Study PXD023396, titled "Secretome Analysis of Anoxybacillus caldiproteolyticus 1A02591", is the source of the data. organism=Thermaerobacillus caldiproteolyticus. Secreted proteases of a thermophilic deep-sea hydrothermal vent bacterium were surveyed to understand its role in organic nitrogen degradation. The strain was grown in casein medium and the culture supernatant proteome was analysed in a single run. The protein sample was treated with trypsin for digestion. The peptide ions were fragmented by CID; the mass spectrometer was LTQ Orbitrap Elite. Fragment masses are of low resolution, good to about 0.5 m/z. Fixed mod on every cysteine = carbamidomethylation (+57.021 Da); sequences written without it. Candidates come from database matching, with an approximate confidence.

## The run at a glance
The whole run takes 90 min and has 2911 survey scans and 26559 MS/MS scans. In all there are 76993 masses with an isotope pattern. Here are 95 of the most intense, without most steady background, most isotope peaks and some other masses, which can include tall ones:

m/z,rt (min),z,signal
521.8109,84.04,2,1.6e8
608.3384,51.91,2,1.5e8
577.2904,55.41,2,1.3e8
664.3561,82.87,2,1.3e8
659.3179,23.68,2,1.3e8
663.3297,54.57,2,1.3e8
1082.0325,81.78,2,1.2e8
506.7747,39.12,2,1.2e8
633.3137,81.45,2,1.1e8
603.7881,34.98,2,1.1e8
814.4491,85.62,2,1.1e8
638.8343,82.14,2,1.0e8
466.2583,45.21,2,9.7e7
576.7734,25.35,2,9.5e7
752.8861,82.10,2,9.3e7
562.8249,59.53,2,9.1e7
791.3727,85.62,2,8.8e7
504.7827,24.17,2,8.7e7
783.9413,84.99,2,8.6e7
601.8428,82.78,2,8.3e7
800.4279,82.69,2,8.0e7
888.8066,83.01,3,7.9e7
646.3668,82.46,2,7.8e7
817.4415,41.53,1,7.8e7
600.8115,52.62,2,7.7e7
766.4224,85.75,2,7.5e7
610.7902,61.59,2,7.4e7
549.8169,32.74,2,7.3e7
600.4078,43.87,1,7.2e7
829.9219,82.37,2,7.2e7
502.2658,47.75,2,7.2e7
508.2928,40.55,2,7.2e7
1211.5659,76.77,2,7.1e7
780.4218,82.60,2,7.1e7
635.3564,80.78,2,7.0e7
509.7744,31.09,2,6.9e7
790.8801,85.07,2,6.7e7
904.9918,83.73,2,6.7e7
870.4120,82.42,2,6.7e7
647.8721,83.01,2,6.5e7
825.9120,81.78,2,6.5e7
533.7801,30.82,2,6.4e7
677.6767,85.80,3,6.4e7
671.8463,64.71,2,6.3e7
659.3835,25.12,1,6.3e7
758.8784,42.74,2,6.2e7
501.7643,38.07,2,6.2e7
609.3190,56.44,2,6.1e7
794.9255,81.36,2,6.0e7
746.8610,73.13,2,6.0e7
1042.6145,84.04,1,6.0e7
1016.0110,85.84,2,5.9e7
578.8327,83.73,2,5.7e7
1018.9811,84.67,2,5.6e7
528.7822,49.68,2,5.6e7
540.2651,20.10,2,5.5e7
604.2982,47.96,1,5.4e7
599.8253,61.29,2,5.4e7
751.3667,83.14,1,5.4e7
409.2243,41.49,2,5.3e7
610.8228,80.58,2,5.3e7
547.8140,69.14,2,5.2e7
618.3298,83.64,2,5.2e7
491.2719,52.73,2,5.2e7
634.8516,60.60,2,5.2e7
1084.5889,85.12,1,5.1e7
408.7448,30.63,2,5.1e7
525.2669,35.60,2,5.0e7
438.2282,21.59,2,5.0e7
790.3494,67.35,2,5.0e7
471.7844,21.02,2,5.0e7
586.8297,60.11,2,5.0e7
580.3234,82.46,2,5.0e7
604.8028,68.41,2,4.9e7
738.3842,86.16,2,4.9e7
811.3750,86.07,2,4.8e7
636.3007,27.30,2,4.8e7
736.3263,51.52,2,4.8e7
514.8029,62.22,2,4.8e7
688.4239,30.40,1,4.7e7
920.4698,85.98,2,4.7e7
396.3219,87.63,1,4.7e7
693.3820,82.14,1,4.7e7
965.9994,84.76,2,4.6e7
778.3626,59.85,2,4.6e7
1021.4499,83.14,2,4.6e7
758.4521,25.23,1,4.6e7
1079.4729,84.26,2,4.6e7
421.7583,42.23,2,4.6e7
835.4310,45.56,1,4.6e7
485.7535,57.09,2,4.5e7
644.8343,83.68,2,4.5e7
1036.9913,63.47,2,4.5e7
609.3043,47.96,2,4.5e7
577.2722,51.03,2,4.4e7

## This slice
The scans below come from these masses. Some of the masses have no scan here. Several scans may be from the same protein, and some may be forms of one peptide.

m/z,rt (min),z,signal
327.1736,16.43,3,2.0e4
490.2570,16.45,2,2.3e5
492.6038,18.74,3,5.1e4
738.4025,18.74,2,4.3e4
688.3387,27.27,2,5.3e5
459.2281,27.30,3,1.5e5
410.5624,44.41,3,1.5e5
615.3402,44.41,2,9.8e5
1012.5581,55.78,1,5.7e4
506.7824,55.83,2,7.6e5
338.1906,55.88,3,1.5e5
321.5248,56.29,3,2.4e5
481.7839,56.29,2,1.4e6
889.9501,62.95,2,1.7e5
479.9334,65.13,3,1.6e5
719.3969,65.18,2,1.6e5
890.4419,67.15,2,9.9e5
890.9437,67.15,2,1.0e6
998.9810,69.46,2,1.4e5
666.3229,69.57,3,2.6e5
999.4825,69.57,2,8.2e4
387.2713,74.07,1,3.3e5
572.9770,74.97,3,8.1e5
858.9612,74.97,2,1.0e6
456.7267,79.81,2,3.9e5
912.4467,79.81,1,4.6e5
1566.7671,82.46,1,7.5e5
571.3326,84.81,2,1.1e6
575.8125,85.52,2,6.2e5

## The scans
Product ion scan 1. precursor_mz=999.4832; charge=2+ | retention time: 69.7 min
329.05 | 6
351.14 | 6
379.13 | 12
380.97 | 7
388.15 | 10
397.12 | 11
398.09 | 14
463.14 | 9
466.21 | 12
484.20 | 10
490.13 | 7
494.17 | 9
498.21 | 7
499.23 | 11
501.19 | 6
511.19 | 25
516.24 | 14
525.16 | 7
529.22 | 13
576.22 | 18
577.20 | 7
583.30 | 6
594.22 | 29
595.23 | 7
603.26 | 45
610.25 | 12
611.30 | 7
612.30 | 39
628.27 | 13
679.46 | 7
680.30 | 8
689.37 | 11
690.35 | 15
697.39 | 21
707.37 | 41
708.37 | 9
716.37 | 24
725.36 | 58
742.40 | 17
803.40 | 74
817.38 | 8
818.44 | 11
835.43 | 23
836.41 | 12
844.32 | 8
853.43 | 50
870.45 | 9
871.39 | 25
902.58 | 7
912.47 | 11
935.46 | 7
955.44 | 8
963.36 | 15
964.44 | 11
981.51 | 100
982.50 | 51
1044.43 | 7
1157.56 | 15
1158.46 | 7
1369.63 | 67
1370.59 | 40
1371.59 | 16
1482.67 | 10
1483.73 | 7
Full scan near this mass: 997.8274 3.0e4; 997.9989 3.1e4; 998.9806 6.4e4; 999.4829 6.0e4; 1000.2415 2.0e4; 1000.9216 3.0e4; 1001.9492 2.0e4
Interpreted peaks: 707.37 is y6 | 844.32 is y7 +H | 1044.43 is y9 +AE | 1157.56 is y10 +I | 1369.63 is y12 +PD | 1482.67 is y13 +L | 870.45 is y15^2+ +EK | 628.27 is b5 | 725.36 is b6 +P | 689.37 is y6-H2O | 690.35 is y6-NH3 | 955.44 is y8-H2O | 498.21 is b4-NH3 | 610.25 is b5-H2O | 935.46 is b8-H2O | 697.39 is a6 | 1158.46 is y10 isotope | 1370.59 is y12 isotope | 1483.73 is y13 isotope
Peptide call: WAEKLPDIAEHASNMER via the M+1 peak
Chance of being right: 0.99

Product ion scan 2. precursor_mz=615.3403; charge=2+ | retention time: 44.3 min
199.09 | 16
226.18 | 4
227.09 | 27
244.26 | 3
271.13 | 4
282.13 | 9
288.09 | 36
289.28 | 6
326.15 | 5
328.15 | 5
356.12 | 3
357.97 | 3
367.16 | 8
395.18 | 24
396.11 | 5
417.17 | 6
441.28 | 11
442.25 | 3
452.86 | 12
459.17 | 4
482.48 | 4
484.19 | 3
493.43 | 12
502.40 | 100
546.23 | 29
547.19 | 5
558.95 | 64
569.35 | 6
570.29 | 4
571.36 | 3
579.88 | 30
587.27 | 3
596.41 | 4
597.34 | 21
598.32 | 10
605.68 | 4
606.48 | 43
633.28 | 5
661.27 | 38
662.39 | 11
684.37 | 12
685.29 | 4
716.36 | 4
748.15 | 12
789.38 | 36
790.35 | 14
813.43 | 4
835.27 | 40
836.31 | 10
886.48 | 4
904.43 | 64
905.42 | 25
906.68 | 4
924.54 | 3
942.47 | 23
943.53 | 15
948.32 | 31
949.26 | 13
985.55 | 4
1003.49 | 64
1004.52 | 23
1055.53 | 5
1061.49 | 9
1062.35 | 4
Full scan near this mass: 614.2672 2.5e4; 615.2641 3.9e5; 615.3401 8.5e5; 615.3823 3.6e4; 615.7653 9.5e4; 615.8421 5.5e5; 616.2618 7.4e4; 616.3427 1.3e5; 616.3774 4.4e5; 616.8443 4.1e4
Interpreted peaks: 288.09 is y2 +LR | 417.17 is y3 +E | 546.23 is y4 +E | 661.27 is y5 +D | 789.38 is y6 +K | 395.18 is y6^2+ | 904.43 is y7 +D | 452.86 is y7^2+ | 1003.49 is y8 +V | 502.40 is y8^2+ | 558.95 is y9^2+ +L | 227.09 is b2 +IL | 326.15 is b3 +V | 441.28 is b4 +D | 569.35 is b5 +K | 684.37 is b6 +D | 813.43 is b7 +E | 942.47 is b8 +E | 1055.53 is b9 +L | 271.13 is y2-NH3 | 886.48 is y7-H2O | 985.55 is y8-H2O | 493.43 is y8-H2O^2+ | 924.54 is b8-H2O | 199.09 is a2 | 606.48 is p-H2O^2+ | 442.25 is b4 isotope | 547.19 is y4 isotope | 662.39 is y5 isotope | 685.29 is b6 isotope | 790.35 is y6 isotope | 905.42 is y7 isotope | 943.53 is b8 isotope | 1004.52 is y8 isotope
Peptide call: ILVDKDEELR
Chance of being right: 0.99

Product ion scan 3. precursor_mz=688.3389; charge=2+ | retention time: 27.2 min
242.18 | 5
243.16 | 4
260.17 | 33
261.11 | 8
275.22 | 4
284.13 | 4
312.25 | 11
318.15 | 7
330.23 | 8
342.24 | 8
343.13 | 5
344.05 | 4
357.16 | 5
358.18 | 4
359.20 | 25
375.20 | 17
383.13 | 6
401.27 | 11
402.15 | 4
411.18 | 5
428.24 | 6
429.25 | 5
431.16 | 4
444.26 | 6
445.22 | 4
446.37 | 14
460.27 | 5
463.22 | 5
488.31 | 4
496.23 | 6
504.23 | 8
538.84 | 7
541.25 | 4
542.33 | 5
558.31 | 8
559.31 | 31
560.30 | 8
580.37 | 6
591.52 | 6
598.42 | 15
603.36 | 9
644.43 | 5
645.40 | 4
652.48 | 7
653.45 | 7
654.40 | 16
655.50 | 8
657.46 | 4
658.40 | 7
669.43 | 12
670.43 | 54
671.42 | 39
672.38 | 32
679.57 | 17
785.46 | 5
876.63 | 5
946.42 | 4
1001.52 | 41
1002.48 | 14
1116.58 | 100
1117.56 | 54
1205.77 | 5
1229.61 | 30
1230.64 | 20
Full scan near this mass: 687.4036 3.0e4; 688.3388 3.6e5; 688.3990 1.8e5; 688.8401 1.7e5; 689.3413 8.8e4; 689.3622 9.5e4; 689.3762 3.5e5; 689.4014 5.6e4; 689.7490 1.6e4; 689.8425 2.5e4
Interpreted peaks: 260.17 is y2 +LK | 375.20 is y3 +D | 591.52 is y5 +TD | 876.63 is y7 +RE | 538.84 is y9^2+ +AE | 1205.77 is y10 +E | 603.36 is y10^2+ | 785.46 is b7 | 1001.52 is b9 +TD | 1116.58 is b10 +D | 1229.61 is b11 +L | 242.18 is y2-H2O | 357.16 is y3-H2O | 679.57 is p-H2O^2+ | 1002.48 is b9 isotope | 1117.56 is b10 isotope | 1230.64 is b11 isotope
Peptide call: AVEAERETDDLK
Chance of being right: 0.99

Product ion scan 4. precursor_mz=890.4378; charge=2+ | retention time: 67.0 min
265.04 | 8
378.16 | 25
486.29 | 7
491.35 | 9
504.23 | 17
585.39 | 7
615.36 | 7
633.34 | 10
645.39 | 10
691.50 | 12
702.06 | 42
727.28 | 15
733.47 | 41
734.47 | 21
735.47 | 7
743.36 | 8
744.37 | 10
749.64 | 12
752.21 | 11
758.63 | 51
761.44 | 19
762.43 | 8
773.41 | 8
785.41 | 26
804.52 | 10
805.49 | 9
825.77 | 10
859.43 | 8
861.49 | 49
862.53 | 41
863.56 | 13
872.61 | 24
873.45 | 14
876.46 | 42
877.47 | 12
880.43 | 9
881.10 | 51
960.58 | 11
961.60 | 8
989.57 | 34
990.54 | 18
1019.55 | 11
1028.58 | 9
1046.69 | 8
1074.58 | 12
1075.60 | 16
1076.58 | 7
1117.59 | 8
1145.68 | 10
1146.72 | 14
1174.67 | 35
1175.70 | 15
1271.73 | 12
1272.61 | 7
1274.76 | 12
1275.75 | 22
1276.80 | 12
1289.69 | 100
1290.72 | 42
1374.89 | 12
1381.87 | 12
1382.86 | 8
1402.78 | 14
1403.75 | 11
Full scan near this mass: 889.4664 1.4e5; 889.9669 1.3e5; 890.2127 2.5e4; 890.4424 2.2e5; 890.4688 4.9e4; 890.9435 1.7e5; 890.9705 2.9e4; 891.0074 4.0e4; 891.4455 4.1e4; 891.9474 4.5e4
Interpreted peaks: 504.23 is y4 | 761.44 is y6 +EQ | 876.46 is y7 +D | 989.57 is y8 +L | 1117.59 is y9 +Q | 1174.67 is y10 +G | 1289.69 is y11 +N[Deamidated] | 1402.78 is y12 +I | 702.06 is y12^2+ | 758.63 is y13^2+ +L | 265.04 is b2 +TY | 378.16 is b3 +L | 491.35 is b4 +I | 1019.55 is b9 | 615.36 is y5-NH3 | 743.36 is y6-H2O | 744.37 is y6-NH3 | 859.43 is y7-NH3 | 749.64 is y13-H2O^2+ | 645.39 is b6-H2O | 773.41 is b7-H2O | 881.10 is p-H2O^2+ | 762.43 is y6 isotope | 877.47 is y7 isotope | 990.54 is y8 isotope | 1175.70 is y10 isotope | 1290.72 is y11 isotope | 1403.75 is y12 isotope
Peptide call: TYLIN[Deamidated]GQLDEQTQQK
Chance of being right: 0.95

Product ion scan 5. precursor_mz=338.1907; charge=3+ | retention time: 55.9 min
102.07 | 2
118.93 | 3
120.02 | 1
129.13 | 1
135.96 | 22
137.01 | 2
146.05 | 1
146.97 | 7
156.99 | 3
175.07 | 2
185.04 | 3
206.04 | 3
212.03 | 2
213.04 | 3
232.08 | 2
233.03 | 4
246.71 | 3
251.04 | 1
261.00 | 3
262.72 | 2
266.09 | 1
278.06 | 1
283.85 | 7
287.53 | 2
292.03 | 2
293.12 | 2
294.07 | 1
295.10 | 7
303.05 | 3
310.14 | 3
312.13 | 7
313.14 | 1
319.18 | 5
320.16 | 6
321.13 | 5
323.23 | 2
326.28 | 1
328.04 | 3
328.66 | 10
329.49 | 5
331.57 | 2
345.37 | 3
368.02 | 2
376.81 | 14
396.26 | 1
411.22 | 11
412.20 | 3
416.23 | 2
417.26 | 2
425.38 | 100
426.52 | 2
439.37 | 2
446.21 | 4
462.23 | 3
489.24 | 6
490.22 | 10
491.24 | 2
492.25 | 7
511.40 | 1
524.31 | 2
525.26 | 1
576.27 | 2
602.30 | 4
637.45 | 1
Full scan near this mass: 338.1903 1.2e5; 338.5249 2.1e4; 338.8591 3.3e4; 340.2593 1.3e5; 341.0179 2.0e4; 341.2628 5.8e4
Interpreted peaks: 175.07 is y1 +R | 312.13 is y2 +H | 411.22 is y3 +V | 524.31 is y4 +I | 262.72 is y4^2+ | 319.18 is y5^2+ +L | 376.81 is y6^2+ +D | 425.38 is y7^2+ +P | 261.00 is b2 +YP | 489.24 is b4 +DL | 602.30 is b5 +I | 135.96 is Imm-Y | 412.20 is y3 isotope
Peptide call: YPDLIVHR
Chance of being right: 0.99

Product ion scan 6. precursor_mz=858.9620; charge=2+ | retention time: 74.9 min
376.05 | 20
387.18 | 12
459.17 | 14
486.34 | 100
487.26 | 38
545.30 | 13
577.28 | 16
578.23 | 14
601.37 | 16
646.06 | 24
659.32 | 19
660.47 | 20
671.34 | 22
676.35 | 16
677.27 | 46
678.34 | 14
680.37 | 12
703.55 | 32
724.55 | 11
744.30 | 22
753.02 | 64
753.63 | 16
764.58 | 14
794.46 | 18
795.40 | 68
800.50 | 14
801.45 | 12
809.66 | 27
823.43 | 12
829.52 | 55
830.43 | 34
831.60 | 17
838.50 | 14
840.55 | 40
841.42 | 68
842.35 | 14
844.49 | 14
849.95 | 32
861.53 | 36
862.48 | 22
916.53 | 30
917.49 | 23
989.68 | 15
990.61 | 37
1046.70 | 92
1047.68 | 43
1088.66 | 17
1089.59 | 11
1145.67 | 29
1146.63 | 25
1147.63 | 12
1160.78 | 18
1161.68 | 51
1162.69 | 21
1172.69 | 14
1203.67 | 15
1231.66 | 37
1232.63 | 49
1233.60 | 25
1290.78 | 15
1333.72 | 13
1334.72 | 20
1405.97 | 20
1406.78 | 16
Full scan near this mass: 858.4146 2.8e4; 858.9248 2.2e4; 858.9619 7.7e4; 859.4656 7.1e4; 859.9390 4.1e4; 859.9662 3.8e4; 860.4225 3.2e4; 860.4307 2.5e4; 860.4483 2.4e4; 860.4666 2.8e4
Interpreted peaks: 387.18 is y3 +VLR | 486.34 is y4 +V | 601.37 is y5 +D | 764.58 is y6 +Y | 861.53 is y7 +P | 989.68 is y8 +K | 1046.70 is y9 +G | 1161.68 is y10 +D | 1290.78 is y11 +E | 646.06 is y11^2+ | 703.55 is y12^2+ +D | 753.02 is y13^2+ +V | 809.66 is y14^2+ +L | 671.34 is b6 | 1231.66 is b11 | 844.49 is y7-NH3 | 838.50 is b8-H2O | 1203.67 is a11 | 849.95 is p-H2O^2+ | 487.26 is y4 isotope | 862.48 is y7 isotope | 1047.68 is y9 isotope | 1162.69 is y10 isotope
Peptide call: VLVDEDGKPYDVVLR
Chance of being right: 0.99

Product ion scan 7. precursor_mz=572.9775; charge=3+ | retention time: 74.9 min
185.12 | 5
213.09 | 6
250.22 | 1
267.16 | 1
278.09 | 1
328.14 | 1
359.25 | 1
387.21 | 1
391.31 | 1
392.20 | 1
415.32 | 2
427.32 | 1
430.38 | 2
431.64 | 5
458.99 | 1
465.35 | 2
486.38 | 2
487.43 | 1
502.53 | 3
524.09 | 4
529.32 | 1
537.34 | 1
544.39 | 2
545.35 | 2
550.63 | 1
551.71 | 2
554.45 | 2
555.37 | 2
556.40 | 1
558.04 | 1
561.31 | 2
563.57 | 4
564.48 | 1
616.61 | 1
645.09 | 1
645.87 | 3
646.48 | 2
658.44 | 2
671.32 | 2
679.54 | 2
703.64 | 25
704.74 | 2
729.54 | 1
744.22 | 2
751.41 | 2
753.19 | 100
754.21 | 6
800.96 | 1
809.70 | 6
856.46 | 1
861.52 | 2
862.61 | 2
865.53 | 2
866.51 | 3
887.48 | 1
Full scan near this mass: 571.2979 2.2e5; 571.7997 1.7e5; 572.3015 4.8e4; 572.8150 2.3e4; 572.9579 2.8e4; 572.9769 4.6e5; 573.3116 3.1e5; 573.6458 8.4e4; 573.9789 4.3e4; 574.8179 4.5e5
Same neutral mass as scan 6, at another charge and at about the same time. Recurring here: that scan's y7, y11^2+, y12^2+, y13^2+ and y14^2+.
Interpreted peaks: 861.52 is y7 | 524.09 is y9^2+ +GK | 645.87 is y11^2+ +ED | 703.64 is y12^2+ +D | 753.19 is y13^2+ +V | 502.53 is y13^3+ | 809.70 is y14^2+ +L | 213.09 is b2 +VL | 185.12 is a2
Peptide call: VLVDEDGKPYDVVLR
Chance of being right: 0.99

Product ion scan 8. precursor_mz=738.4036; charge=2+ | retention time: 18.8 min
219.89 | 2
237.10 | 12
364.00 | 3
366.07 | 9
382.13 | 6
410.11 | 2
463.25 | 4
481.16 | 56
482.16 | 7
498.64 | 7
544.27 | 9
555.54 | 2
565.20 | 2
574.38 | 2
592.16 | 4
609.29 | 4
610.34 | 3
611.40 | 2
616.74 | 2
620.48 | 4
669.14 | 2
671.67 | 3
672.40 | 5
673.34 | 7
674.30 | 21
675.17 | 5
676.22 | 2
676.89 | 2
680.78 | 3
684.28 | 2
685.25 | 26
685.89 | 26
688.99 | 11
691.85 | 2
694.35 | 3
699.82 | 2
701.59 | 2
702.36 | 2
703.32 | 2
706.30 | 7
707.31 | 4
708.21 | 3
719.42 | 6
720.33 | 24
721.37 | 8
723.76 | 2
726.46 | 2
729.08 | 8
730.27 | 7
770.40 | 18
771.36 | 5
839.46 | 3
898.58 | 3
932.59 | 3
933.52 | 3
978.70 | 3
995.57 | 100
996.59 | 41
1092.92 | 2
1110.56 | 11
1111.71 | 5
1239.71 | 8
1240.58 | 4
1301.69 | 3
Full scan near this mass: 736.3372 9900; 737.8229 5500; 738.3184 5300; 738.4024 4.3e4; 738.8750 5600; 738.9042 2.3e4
Interpreted peaks: 544.27 is y4 | 673.34 is y5 +E | 770.40 is y6 +P | 898.58 is y7 +K | 995.57 is y8 +P | 1110.56 is y9 +D | 1239.71 is y10 +E | 620.48 is y10^2+ | 688.99 is y11^2+ +H | 237.10 is b2 +VH | 366.07 is b3 +E | 481.16 is b4 +D | 706.30 is b6 +PK | 1301.69 is b11 | 463.25 is b4-H2O | 482.16 is b4 isotope | 707.31 is b6 isotope | 771.36 is y6 isotope | 996.59 is y8 isotope | 1111.71 is y9 isotope | 1240.58 is y10 isotope
Peptide call: VHEDPKPEKLQR
Chance of being right: 0.99

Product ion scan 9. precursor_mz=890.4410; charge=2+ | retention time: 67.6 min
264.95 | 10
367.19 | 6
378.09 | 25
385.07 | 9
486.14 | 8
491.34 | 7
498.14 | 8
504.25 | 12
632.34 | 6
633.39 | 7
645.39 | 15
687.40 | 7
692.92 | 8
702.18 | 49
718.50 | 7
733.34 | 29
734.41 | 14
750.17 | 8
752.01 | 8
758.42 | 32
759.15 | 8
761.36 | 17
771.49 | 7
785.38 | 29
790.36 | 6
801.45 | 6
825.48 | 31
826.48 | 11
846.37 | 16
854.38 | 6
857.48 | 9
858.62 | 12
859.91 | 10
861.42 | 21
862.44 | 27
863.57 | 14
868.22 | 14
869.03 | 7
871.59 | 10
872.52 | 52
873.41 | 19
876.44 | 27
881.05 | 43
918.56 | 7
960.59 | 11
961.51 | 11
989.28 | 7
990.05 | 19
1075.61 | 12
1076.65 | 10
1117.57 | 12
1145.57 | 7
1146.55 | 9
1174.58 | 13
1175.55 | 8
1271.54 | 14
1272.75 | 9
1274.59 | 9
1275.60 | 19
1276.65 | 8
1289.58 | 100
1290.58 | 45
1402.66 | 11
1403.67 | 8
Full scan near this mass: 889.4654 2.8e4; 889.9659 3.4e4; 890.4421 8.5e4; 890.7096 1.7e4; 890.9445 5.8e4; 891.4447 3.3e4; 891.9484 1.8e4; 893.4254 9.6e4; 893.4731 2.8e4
The same precursor as scan 4. Recurring here: scan 4's y6, y7, y9, y10, y11, y12, y12^2+ and y13^2+.
Interpreted peaks: 504.25 is y4 | 632.34 is y5 +Q | 761.36 is y6 +E | 876.44 is y7 +D | 1117.57 is y9 +QL | 1174.58 is y10 +G | 1289.58 is y11 +N[Deamidated] | 1402.66 is y12 +I | 702.18 is y12^2+ | 758.42 is y13^2+ +L | 378.09 is b3 +TYL | 491.34 is b4 +I | 1271.54 is y11-H2O | 645.39 is b6-H2O or y11^2+ | 881.05 is p-H2O^2+ | 1175.55 is y10 isotope | 1290.58 is y11 isotope | 1403.67 is y12 isotope
Peptide call: TYLIN[Deamidated]GQLDEQTQQK
Chance of being right: 0.98

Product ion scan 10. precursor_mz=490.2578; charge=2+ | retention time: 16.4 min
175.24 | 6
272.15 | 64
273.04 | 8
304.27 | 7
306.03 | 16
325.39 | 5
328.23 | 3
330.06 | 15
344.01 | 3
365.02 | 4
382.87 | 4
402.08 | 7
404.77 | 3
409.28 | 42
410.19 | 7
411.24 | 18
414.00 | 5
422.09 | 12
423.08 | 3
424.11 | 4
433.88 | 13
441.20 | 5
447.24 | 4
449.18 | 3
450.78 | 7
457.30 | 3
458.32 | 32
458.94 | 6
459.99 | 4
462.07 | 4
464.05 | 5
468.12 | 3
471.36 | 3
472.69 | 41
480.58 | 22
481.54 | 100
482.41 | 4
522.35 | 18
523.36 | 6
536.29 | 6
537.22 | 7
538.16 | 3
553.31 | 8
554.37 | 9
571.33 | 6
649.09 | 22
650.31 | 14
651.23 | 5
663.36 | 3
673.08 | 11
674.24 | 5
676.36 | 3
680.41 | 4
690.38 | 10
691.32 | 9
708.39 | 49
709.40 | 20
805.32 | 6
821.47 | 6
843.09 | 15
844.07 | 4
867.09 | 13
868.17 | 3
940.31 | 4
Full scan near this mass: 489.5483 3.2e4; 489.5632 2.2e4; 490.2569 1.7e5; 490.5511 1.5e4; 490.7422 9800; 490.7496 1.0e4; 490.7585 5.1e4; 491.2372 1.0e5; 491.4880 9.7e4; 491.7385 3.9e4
Interpreted peaks: 175.24 is y1 +R | 272.15 is y2 +P | 409.28 is y3 +H | 522.35 is y4 +I | 821.47 is y7 +GNQ | 411.24 is y7^2+ | 330.06 is b4 | 458.32 is b5 +Q | 571.33 is b6 +I | 708.39 is b7 +H | 805.32 is b8 +P | 441.20 is b5-NH3 | 553.31 is b6-H2O | 554.37 is b6-NH3 | 690.38 is b7-H2O | 481.54 is p-H2O^2+ | 410.19 is y3 isotope | 523.36 is y4 isotope | 709.40 is b7 isotope
Peptide call: GTGNQIHPR
Chance of being right: 0.99

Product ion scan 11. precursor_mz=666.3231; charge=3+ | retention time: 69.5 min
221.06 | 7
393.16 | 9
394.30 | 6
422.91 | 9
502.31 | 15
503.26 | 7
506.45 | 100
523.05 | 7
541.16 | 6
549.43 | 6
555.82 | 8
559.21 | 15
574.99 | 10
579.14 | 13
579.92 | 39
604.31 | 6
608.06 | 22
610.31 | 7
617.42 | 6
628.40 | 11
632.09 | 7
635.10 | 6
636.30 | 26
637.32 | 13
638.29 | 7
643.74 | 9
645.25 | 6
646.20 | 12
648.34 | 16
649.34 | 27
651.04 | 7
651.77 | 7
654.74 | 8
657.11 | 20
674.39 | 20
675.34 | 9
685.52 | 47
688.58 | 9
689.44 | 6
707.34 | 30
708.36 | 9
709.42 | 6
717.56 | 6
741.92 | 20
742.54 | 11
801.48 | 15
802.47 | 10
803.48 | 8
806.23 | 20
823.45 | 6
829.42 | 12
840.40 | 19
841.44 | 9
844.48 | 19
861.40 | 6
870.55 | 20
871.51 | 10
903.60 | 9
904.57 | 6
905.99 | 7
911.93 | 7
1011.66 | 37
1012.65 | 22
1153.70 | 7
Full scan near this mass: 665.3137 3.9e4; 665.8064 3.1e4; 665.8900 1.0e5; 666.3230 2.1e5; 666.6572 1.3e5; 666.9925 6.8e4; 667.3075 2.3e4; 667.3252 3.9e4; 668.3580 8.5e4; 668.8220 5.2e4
Interpreted peaks: 636.30 is y5 | 707.34 is y6 +A | 844.48 is y7 +H | 422.91 is y7^2+ | 523.05 is y9^2+ +AE | 685.52 is y12^2+ +PDI | 741.92 is y13^2+ +L | 806.23 is y14^2+ +K | 870.55 is y15^2+ +E | 905.99 is y16^2+ +A | 628.40 is b5 | 840.40 is b7 +PD | 1153.70 is b10 +IAE | 646.20 is b11^2+ +H | 911.93 is b16^2+ | 861.40 is y15-H2O^2+ | 610.31 is b5-H2O | 823.45 is b7-NH3 | 637.32 is y5 isotope | 841.44 is b7 isotope
Peptide call: WAEKLPDIAEHASNMER
Chance of being right: 0.99

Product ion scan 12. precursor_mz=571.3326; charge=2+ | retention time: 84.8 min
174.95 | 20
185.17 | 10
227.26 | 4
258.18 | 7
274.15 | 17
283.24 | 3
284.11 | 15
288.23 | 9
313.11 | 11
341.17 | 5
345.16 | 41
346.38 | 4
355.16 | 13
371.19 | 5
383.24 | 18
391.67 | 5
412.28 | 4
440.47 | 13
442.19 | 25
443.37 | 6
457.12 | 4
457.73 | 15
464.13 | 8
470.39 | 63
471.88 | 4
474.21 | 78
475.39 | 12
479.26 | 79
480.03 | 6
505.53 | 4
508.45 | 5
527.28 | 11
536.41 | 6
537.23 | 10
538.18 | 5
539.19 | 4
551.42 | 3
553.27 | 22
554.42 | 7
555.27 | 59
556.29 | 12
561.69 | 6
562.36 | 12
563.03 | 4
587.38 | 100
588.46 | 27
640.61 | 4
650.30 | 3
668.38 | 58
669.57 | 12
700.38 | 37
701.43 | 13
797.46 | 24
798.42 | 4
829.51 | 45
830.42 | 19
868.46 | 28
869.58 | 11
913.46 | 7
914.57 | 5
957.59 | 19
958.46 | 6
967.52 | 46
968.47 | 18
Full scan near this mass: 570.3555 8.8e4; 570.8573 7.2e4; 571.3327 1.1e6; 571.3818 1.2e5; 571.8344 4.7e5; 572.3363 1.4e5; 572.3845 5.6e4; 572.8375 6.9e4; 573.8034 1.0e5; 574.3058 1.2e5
Interpreted peaks: 174.95 is y1 +R | 274.15 is y2 +V | 345.16 is y3 +A | 474.21 is y4 +E | 587.38 is y5 +L | 700.38 is y6 +I | 829.51 is y7 +E | 957.59 is y8 +Q | 479.26 is y8^2+ | 185.17 is b2 +AL | 313.11 is b3 +Q | 442.19 is b4 +E | 555.27 is b5 +I | 668.38 is b6 +L | 797.46 is b7 +E | 868.46 is b8 +A | 967.52 is b9 +V | 457.12 is y4-NH3 | 470.39 is y8-H2O^2+ | 537.23 is b5-H2O | 650.30 is b6-H2O | 562.36 is p-H2O^2+ | 443.37 is b4 isotope | 475.39 is y4 isotope | 556.29 is b5 isotope | 588.46 is y5 isotope | 669.57 is b6 isotope | 701.43 is y6 isotope | 798.42 is b7 isotope | 830.42 is y7 isotope | 869.58 is b8 isotope | 958.46 is y8 isotope | 968.47 is b9 isotope
Peptide call: ALQEILEAVR
Chance of being right: 0.99

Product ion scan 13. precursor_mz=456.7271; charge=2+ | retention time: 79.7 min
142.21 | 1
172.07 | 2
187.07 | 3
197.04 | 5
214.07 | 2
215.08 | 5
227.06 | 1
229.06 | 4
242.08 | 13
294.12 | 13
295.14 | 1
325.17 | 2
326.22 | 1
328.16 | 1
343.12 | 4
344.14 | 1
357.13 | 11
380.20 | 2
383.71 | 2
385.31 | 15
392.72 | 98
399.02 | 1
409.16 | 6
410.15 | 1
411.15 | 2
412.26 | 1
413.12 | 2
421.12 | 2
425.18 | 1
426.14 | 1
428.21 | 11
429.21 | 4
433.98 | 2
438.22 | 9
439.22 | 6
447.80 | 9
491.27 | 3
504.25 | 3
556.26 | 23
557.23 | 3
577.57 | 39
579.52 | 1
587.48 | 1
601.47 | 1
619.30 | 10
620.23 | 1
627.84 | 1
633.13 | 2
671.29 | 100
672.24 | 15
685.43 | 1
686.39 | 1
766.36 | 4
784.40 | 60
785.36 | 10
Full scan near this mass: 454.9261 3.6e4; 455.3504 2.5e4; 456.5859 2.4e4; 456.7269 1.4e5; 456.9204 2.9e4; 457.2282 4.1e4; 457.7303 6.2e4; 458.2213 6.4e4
Interpreted peaks: 294.12 is y2 +FK | 409.16 is y3 +D | 556.26 is y4 +F | 671.29 is y5 +D | 784.40 is y6 +I | 392.72 is y6^2+ | 428.21 is y7^2+ +A | 242.08 is b3 +GAI | 357.13 is b4 +D | 504.25 is b5 +F | 619.30 is b6 +D | 214.07 is a3 | 447.80 is p-H2O^2+ | 410.15 is y3 isotope | 557.23 is y4 isotope | 620.23 is b6 isotope | 672.24 is y5 isotope | 785.36 is y6 isotope
Peptide call: GAIDFDFK
Chance of being right: 0.99

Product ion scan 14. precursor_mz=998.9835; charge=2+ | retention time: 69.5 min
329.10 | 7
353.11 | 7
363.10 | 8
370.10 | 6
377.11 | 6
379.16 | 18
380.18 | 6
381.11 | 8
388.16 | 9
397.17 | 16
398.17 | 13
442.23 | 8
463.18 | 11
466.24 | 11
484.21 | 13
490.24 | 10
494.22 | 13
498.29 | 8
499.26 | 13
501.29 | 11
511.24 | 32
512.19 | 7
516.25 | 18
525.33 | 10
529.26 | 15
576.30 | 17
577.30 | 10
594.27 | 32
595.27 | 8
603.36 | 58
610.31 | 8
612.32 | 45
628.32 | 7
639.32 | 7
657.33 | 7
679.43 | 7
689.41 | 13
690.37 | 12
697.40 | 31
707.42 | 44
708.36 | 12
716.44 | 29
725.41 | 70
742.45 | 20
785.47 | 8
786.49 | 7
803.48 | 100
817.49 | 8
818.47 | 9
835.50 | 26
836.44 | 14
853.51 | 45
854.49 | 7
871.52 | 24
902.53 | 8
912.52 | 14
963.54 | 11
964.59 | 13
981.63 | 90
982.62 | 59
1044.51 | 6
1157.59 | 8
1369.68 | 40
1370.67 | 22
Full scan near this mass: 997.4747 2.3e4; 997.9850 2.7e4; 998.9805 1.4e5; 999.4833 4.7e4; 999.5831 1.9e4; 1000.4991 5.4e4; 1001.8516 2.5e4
Interpreted peaks: 707.42 is y6 | 1044.51 is y9 +AEH | 1157.59 is y10 +I | 1369.68 is y12 +PD | 628.32 is b5 | 725.41 is b6 +P | 689.41 is y6-H2O | 498.29 is b4-NH3 | 610.31 is b5-H2O | 697.40 is a6 | 1370.67 is y12 isotope
Peptide call: WAEKLPDIAEHASNMER
Chance of being right: 0.90

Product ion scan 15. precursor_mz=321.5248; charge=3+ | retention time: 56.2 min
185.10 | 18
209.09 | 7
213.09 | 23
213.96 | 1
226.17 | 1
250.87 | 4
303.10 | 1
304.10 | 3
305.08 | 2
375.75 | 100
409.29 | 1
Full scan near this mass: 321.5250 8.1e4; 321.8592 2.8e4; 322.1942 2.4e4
Interpreted peaks: 375.75 is y6^2+ | 250.87 is y6^3+ | 213.09 is b2 +VI | 185.10 is a2
Peptide call: VIPMIPHR
Chance of being right: 0.90

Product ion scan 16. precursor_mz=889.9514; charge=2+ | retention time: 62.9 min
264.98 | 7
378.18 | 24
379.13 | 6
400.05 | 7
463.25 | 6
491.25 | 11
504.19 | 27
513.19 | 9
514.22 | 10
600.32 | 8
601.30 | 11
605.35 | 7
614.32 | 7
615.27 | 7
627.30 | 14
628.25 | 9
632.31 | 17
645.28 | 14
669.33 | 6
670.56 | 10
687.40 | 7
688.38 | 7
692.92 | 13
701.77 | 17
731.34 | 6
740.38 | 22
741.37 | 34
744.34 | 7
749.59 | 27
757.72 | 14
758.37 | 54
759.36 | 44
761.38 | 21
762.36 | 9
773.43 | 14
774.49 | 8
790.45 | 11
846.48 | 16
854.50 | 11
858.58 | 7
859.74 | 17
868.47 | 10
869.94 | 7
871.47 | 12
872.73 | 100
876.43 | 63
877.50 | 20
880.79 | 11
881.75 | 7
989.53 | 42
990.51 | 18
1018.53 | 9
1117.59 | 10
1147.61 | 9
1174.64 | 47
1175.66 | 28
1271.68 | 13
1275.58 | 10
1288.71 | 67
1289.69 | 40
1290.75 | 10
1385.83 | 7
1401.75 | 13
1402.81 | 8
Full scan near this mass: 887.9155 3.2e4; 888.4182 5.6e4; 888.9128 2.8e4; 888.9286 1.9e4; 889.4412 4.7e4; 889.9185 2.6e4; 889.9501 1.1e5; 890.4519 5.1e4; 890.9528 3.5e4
Against scan 4, the neutral mass is about 0.97 Da lighter. The peaks in common include scan 4's b4, y4, y6, y7, y8, y9, y10 and y13^2+.
Interpreted peaks: 504.19 is y4 | 632.31 is y5 +Q | 761.38 is y6 +E | 876.43 is y7 +D | 989.53 is y8 +L | 1117.59 is y9 +Q | 1174.64 is y10 +G | 1288.71 is y11 +N | 1401.75 is y12 +I | 758.37 is y13^2+ +L | 378.18 is b3 +TYL | 491.25 is b4 +I | 605.35 is b5 +N | 790.45 is b7 +GQ | 1018.53 is b9 +LD | 1147.61 is b10 +E | 1275.58 is b11 +Q | 614.32 is y5-H2O | 615.27 is y5-NH3 | 744.34 is y6-NH3 | 1271.68 is y11-NH3 | 773.43 is b7-NH3 | 463.25 is a4 | 645.28 is b6-NH3 or y11^2+ | 880.79 is p-H2O^2+ | 379.13 is b3 isotope | 762.36 is y6 isotope | 774.49 is b7-NH3 isotope | 877.50 is y7 isotope | 990.51 is y8 isotope | 1175.66 is y10 isotope | 1289.69 is y11 isotope | 1402.81 is y12 isotope
Peptide call: TYLINGQLDEQTQQK
Chance of being right: 0.99

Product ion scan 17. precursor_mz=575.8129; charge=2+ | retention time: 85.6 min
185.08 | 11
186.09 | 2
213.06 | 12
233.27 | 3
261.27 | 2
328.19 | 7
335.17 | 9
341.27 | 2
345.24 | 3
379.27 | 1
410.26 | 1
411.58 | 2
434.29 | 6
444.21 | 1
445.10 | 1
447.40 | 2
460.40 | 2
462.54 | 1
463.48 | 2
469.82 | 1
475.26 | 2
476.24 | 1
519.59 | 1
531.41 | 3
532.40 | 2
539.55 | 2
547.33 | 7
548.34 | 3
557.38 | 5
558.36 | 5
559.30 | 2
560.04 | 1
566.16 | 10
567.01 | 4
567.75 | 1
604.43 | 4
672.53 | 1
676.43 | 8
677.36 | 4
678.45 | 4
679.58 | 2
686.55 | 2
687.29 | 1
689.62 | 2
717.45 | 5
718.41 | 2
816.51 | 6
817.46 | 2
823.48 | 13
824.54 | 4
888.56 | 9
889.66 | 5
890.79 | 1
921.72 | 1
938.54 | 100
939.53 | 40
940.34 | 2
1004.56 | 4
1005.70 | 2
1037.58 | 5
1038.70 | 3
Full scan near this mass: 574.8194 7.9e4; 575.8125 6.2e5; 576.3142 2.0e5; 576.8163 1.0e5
Interpreted peaks: 335.17 is y3 +GMK | 434.29 is y4 +V | 547.33 is y5 +I | 676.43 is y6 +E | 823.48 is y7 +F | 938.54 is y8 +D | 1037.58 is y9 +V | 213.06 is b2 +IV | 328.19 is b3 +D | 475.26 is b4 +F | 604.43 is b5 +E | 717.45 is b6 +I | 816.51 is b7 +V | 1004.56 is b9 +GM | 185.08 is a2 | 447.40 is a4 | 548.34 is y5 isotope | 677.36 is y6 isotope | 718.41 is b6 isotope | 817.46 is b7 isotope | 824.54 is y7 isotope | 939.53 is y8 isotope | 1005.70 is b9 isotope | 1038.70 is y9 isotope
Peptide call: IVDFEIVGMK
Chance of being right: 0.99

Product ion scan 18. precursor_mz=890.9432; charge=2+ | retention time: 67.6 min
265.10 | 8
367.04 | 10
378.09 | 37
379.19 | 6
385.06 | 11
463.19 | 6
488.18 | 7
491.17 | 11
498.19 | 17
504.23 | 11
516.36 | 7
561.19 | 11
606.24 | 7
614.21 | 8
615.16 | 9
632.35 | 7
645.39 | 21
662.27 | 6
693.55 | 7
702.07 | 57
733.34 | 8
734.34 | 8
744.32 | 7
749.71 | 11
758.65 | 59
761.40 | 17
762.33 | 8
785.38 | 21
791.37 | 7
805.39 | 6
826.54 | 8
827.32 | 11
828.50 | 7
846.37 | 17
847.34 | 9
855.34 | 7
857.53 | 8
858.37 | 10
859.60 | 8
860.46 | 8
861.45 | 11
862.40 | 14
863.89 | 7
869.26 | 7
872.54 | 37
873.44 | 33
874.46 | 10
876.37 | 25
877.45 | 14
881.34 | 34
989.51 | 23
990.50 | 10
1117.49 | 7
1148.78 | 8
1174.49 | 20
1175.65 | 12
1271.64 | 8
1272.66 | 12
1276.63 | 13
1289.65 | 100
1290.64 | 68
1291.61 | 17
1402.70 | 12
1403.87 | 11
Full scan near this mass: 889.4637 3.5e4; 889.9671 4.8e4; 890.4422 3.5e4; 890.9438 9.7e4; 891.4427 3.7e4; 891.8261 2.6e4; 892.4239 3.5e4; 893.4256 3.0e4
Interpreted peaks: 504.23 is y4 | 632.35 is y5 +Q | 761.40 is y6 +E | 876.37 is y7 +D | 989.51 is y8 +L | 1117.49 is y9 +Q | 1174.49 is y10 +G | 1289.65 is y11 +N[Deamidated] | 1402.70 is y12 +I | 702.07 is y12^2+ | 758.65 is y13^2+ +L | 265.10 is b2 +TY | 378.09 is b3 +L | 491.17 is b4 +I | 606.24 is b5 +N[Deamidated] | 791.37 is b7 +GQ | 1276.63 is b11 | 744.32 is y6-NH3 | 858.37 is y7-H2O | 1271.64 is y11-H2O | 1272.66 is y11-NH3 | 463.19 is a4 | 645.39 is b6-H2O or y11^2+ | 881.34 is p-H2O^2+ | 379.19 is b3 isotope | 762.33 is y6 isotope | 877.45 is y7 isotope | 990.50 is y8 isotope | 1175.65 is y10 isotope | 1290.64 is y11 isotope | 1403.87 is y12 isotope
Peptide call: TYLIN[Deamidated]GQLDEQTQQK via the M+1 peak
Chance of being right: 0.90

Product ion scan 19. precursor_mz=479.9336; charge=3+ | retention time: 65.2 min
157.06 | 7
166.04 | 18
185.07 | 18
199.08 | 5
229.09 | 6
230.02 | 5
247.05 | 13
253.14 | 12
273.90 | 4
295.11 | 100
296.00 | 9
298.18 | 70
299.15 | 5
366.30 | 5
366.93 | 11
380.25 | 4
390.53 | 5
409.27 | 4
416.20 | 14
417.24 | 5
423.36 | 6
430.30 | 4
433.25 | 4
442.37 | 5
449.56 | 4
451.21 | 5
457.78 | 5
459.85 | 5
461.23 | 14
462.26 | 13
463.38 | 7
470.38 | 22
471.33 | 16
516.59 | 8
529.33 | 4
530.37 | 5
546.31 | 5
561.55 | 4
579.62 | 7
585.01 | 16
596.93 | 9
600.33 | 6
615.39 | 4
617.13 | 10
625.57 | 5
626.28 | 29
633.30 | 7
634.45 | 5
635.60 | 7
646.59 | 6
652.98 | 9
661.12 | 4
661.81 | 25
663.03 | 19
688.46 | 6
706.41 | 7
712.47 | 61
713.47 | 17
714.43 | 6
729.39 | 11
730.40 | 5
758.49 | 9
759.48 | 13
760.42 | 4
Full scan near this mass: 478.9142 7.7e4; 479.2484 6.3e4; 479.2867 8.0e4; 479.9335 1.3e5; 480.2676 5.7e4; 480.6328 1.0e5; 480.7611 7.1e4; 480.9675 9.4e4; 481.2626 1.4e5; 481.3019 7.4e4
Interpreted peaks: 409.27 is y3 +YVK | 546.31 is y4 +H | 633.30 is y5 +S | 366.93 is y6^2+ +V | 459.85 is y8^2+ +AD | 585.01 is y10^2+ +HI | 706.41 is b7 | 596.93 is b11^2+
Peptide call: LGVHIADVSHYVK
Chance of being right: 0.99

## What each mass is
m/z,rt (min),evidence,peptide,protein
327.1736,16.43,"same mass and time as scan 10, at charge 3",GTGNQIHPR,rnr
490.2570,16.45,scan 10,GTGNQIHPR,rnr
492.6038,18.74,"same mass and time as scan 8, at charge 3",VHEDPKPEKLQR,rnr
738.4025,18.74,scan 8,VHEDPKPEKLQR,rnr
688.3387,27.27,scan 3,AVEAERETDDLK,rnr
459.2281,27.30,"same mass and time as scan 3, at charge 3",AVEAERETDDLK,rnr
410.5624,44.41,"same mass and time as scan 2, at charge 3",ILVDKDEELR,rnr
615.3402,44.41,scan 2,ILVDKDEELR,rnr
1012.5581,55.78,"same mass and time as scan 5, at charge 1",YPDLIVHR,rnr
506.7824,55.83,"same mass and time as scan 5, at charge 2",YPDLIVHR,rnr
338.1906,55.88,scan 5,YPDLIVHR,rnr
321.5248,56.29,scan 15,VIPMIPHR,rnr
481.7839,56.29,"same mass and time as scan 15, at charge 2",VIPMIPHR,rnr
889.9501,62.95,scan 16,TYLINGQLDEQTQQK,rnr
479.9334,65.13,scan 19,LGVHIADVSHYVK,rnr
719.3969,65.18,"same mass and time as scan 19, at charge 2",LGVHIADVSHYVK,rnr
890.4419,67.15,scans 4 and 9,TYLIN[Deamidated]GQLDEQTQQK,rnr
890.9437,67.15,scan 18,TYLIN[Deamidated]GQLDEQTQQK via the M+1 peak,rnr
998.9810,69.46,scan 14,WAEKLPDIAEHASNMER,rnr
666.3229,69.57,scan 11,WAEKLPDIAEHASNMER,rnr
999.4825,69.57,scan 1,WAEKLPDIAEHASNMER via the M+1 peak,rnr
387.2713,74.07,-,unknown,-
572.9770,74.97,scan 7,VLVDEDGKPYDVVLR,rnr
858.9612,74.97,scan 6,VLVDEDGKPYDVVLR,rnr
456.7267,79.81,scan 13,GAIDFDFK,rnr
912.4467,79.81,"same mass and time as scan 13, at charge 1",GAIDFDFK,rnr
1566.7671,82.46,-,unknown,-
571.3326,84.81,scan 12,ALQEILEAVR,rnr
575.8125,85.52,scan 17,IVDFEIVGMK,rnr

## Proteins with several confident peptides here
- Scans 1, 2, 3, 4, 5, 6, 7, 8, 9, 10, 11, 12, 13, 14, 15, 16, 17, 18 and 19: 13 peptides of Ribonuclease R (rnr, A0A7V9Z7X9, Thermaerobacillus caldiproteolyticus). These scans cover residues 282-294, 316-323, 376-385, 413-420, 424-438, 473-484, 498-516, 562-569, 573-604, 606-617 and 701-710 of its 756 residues.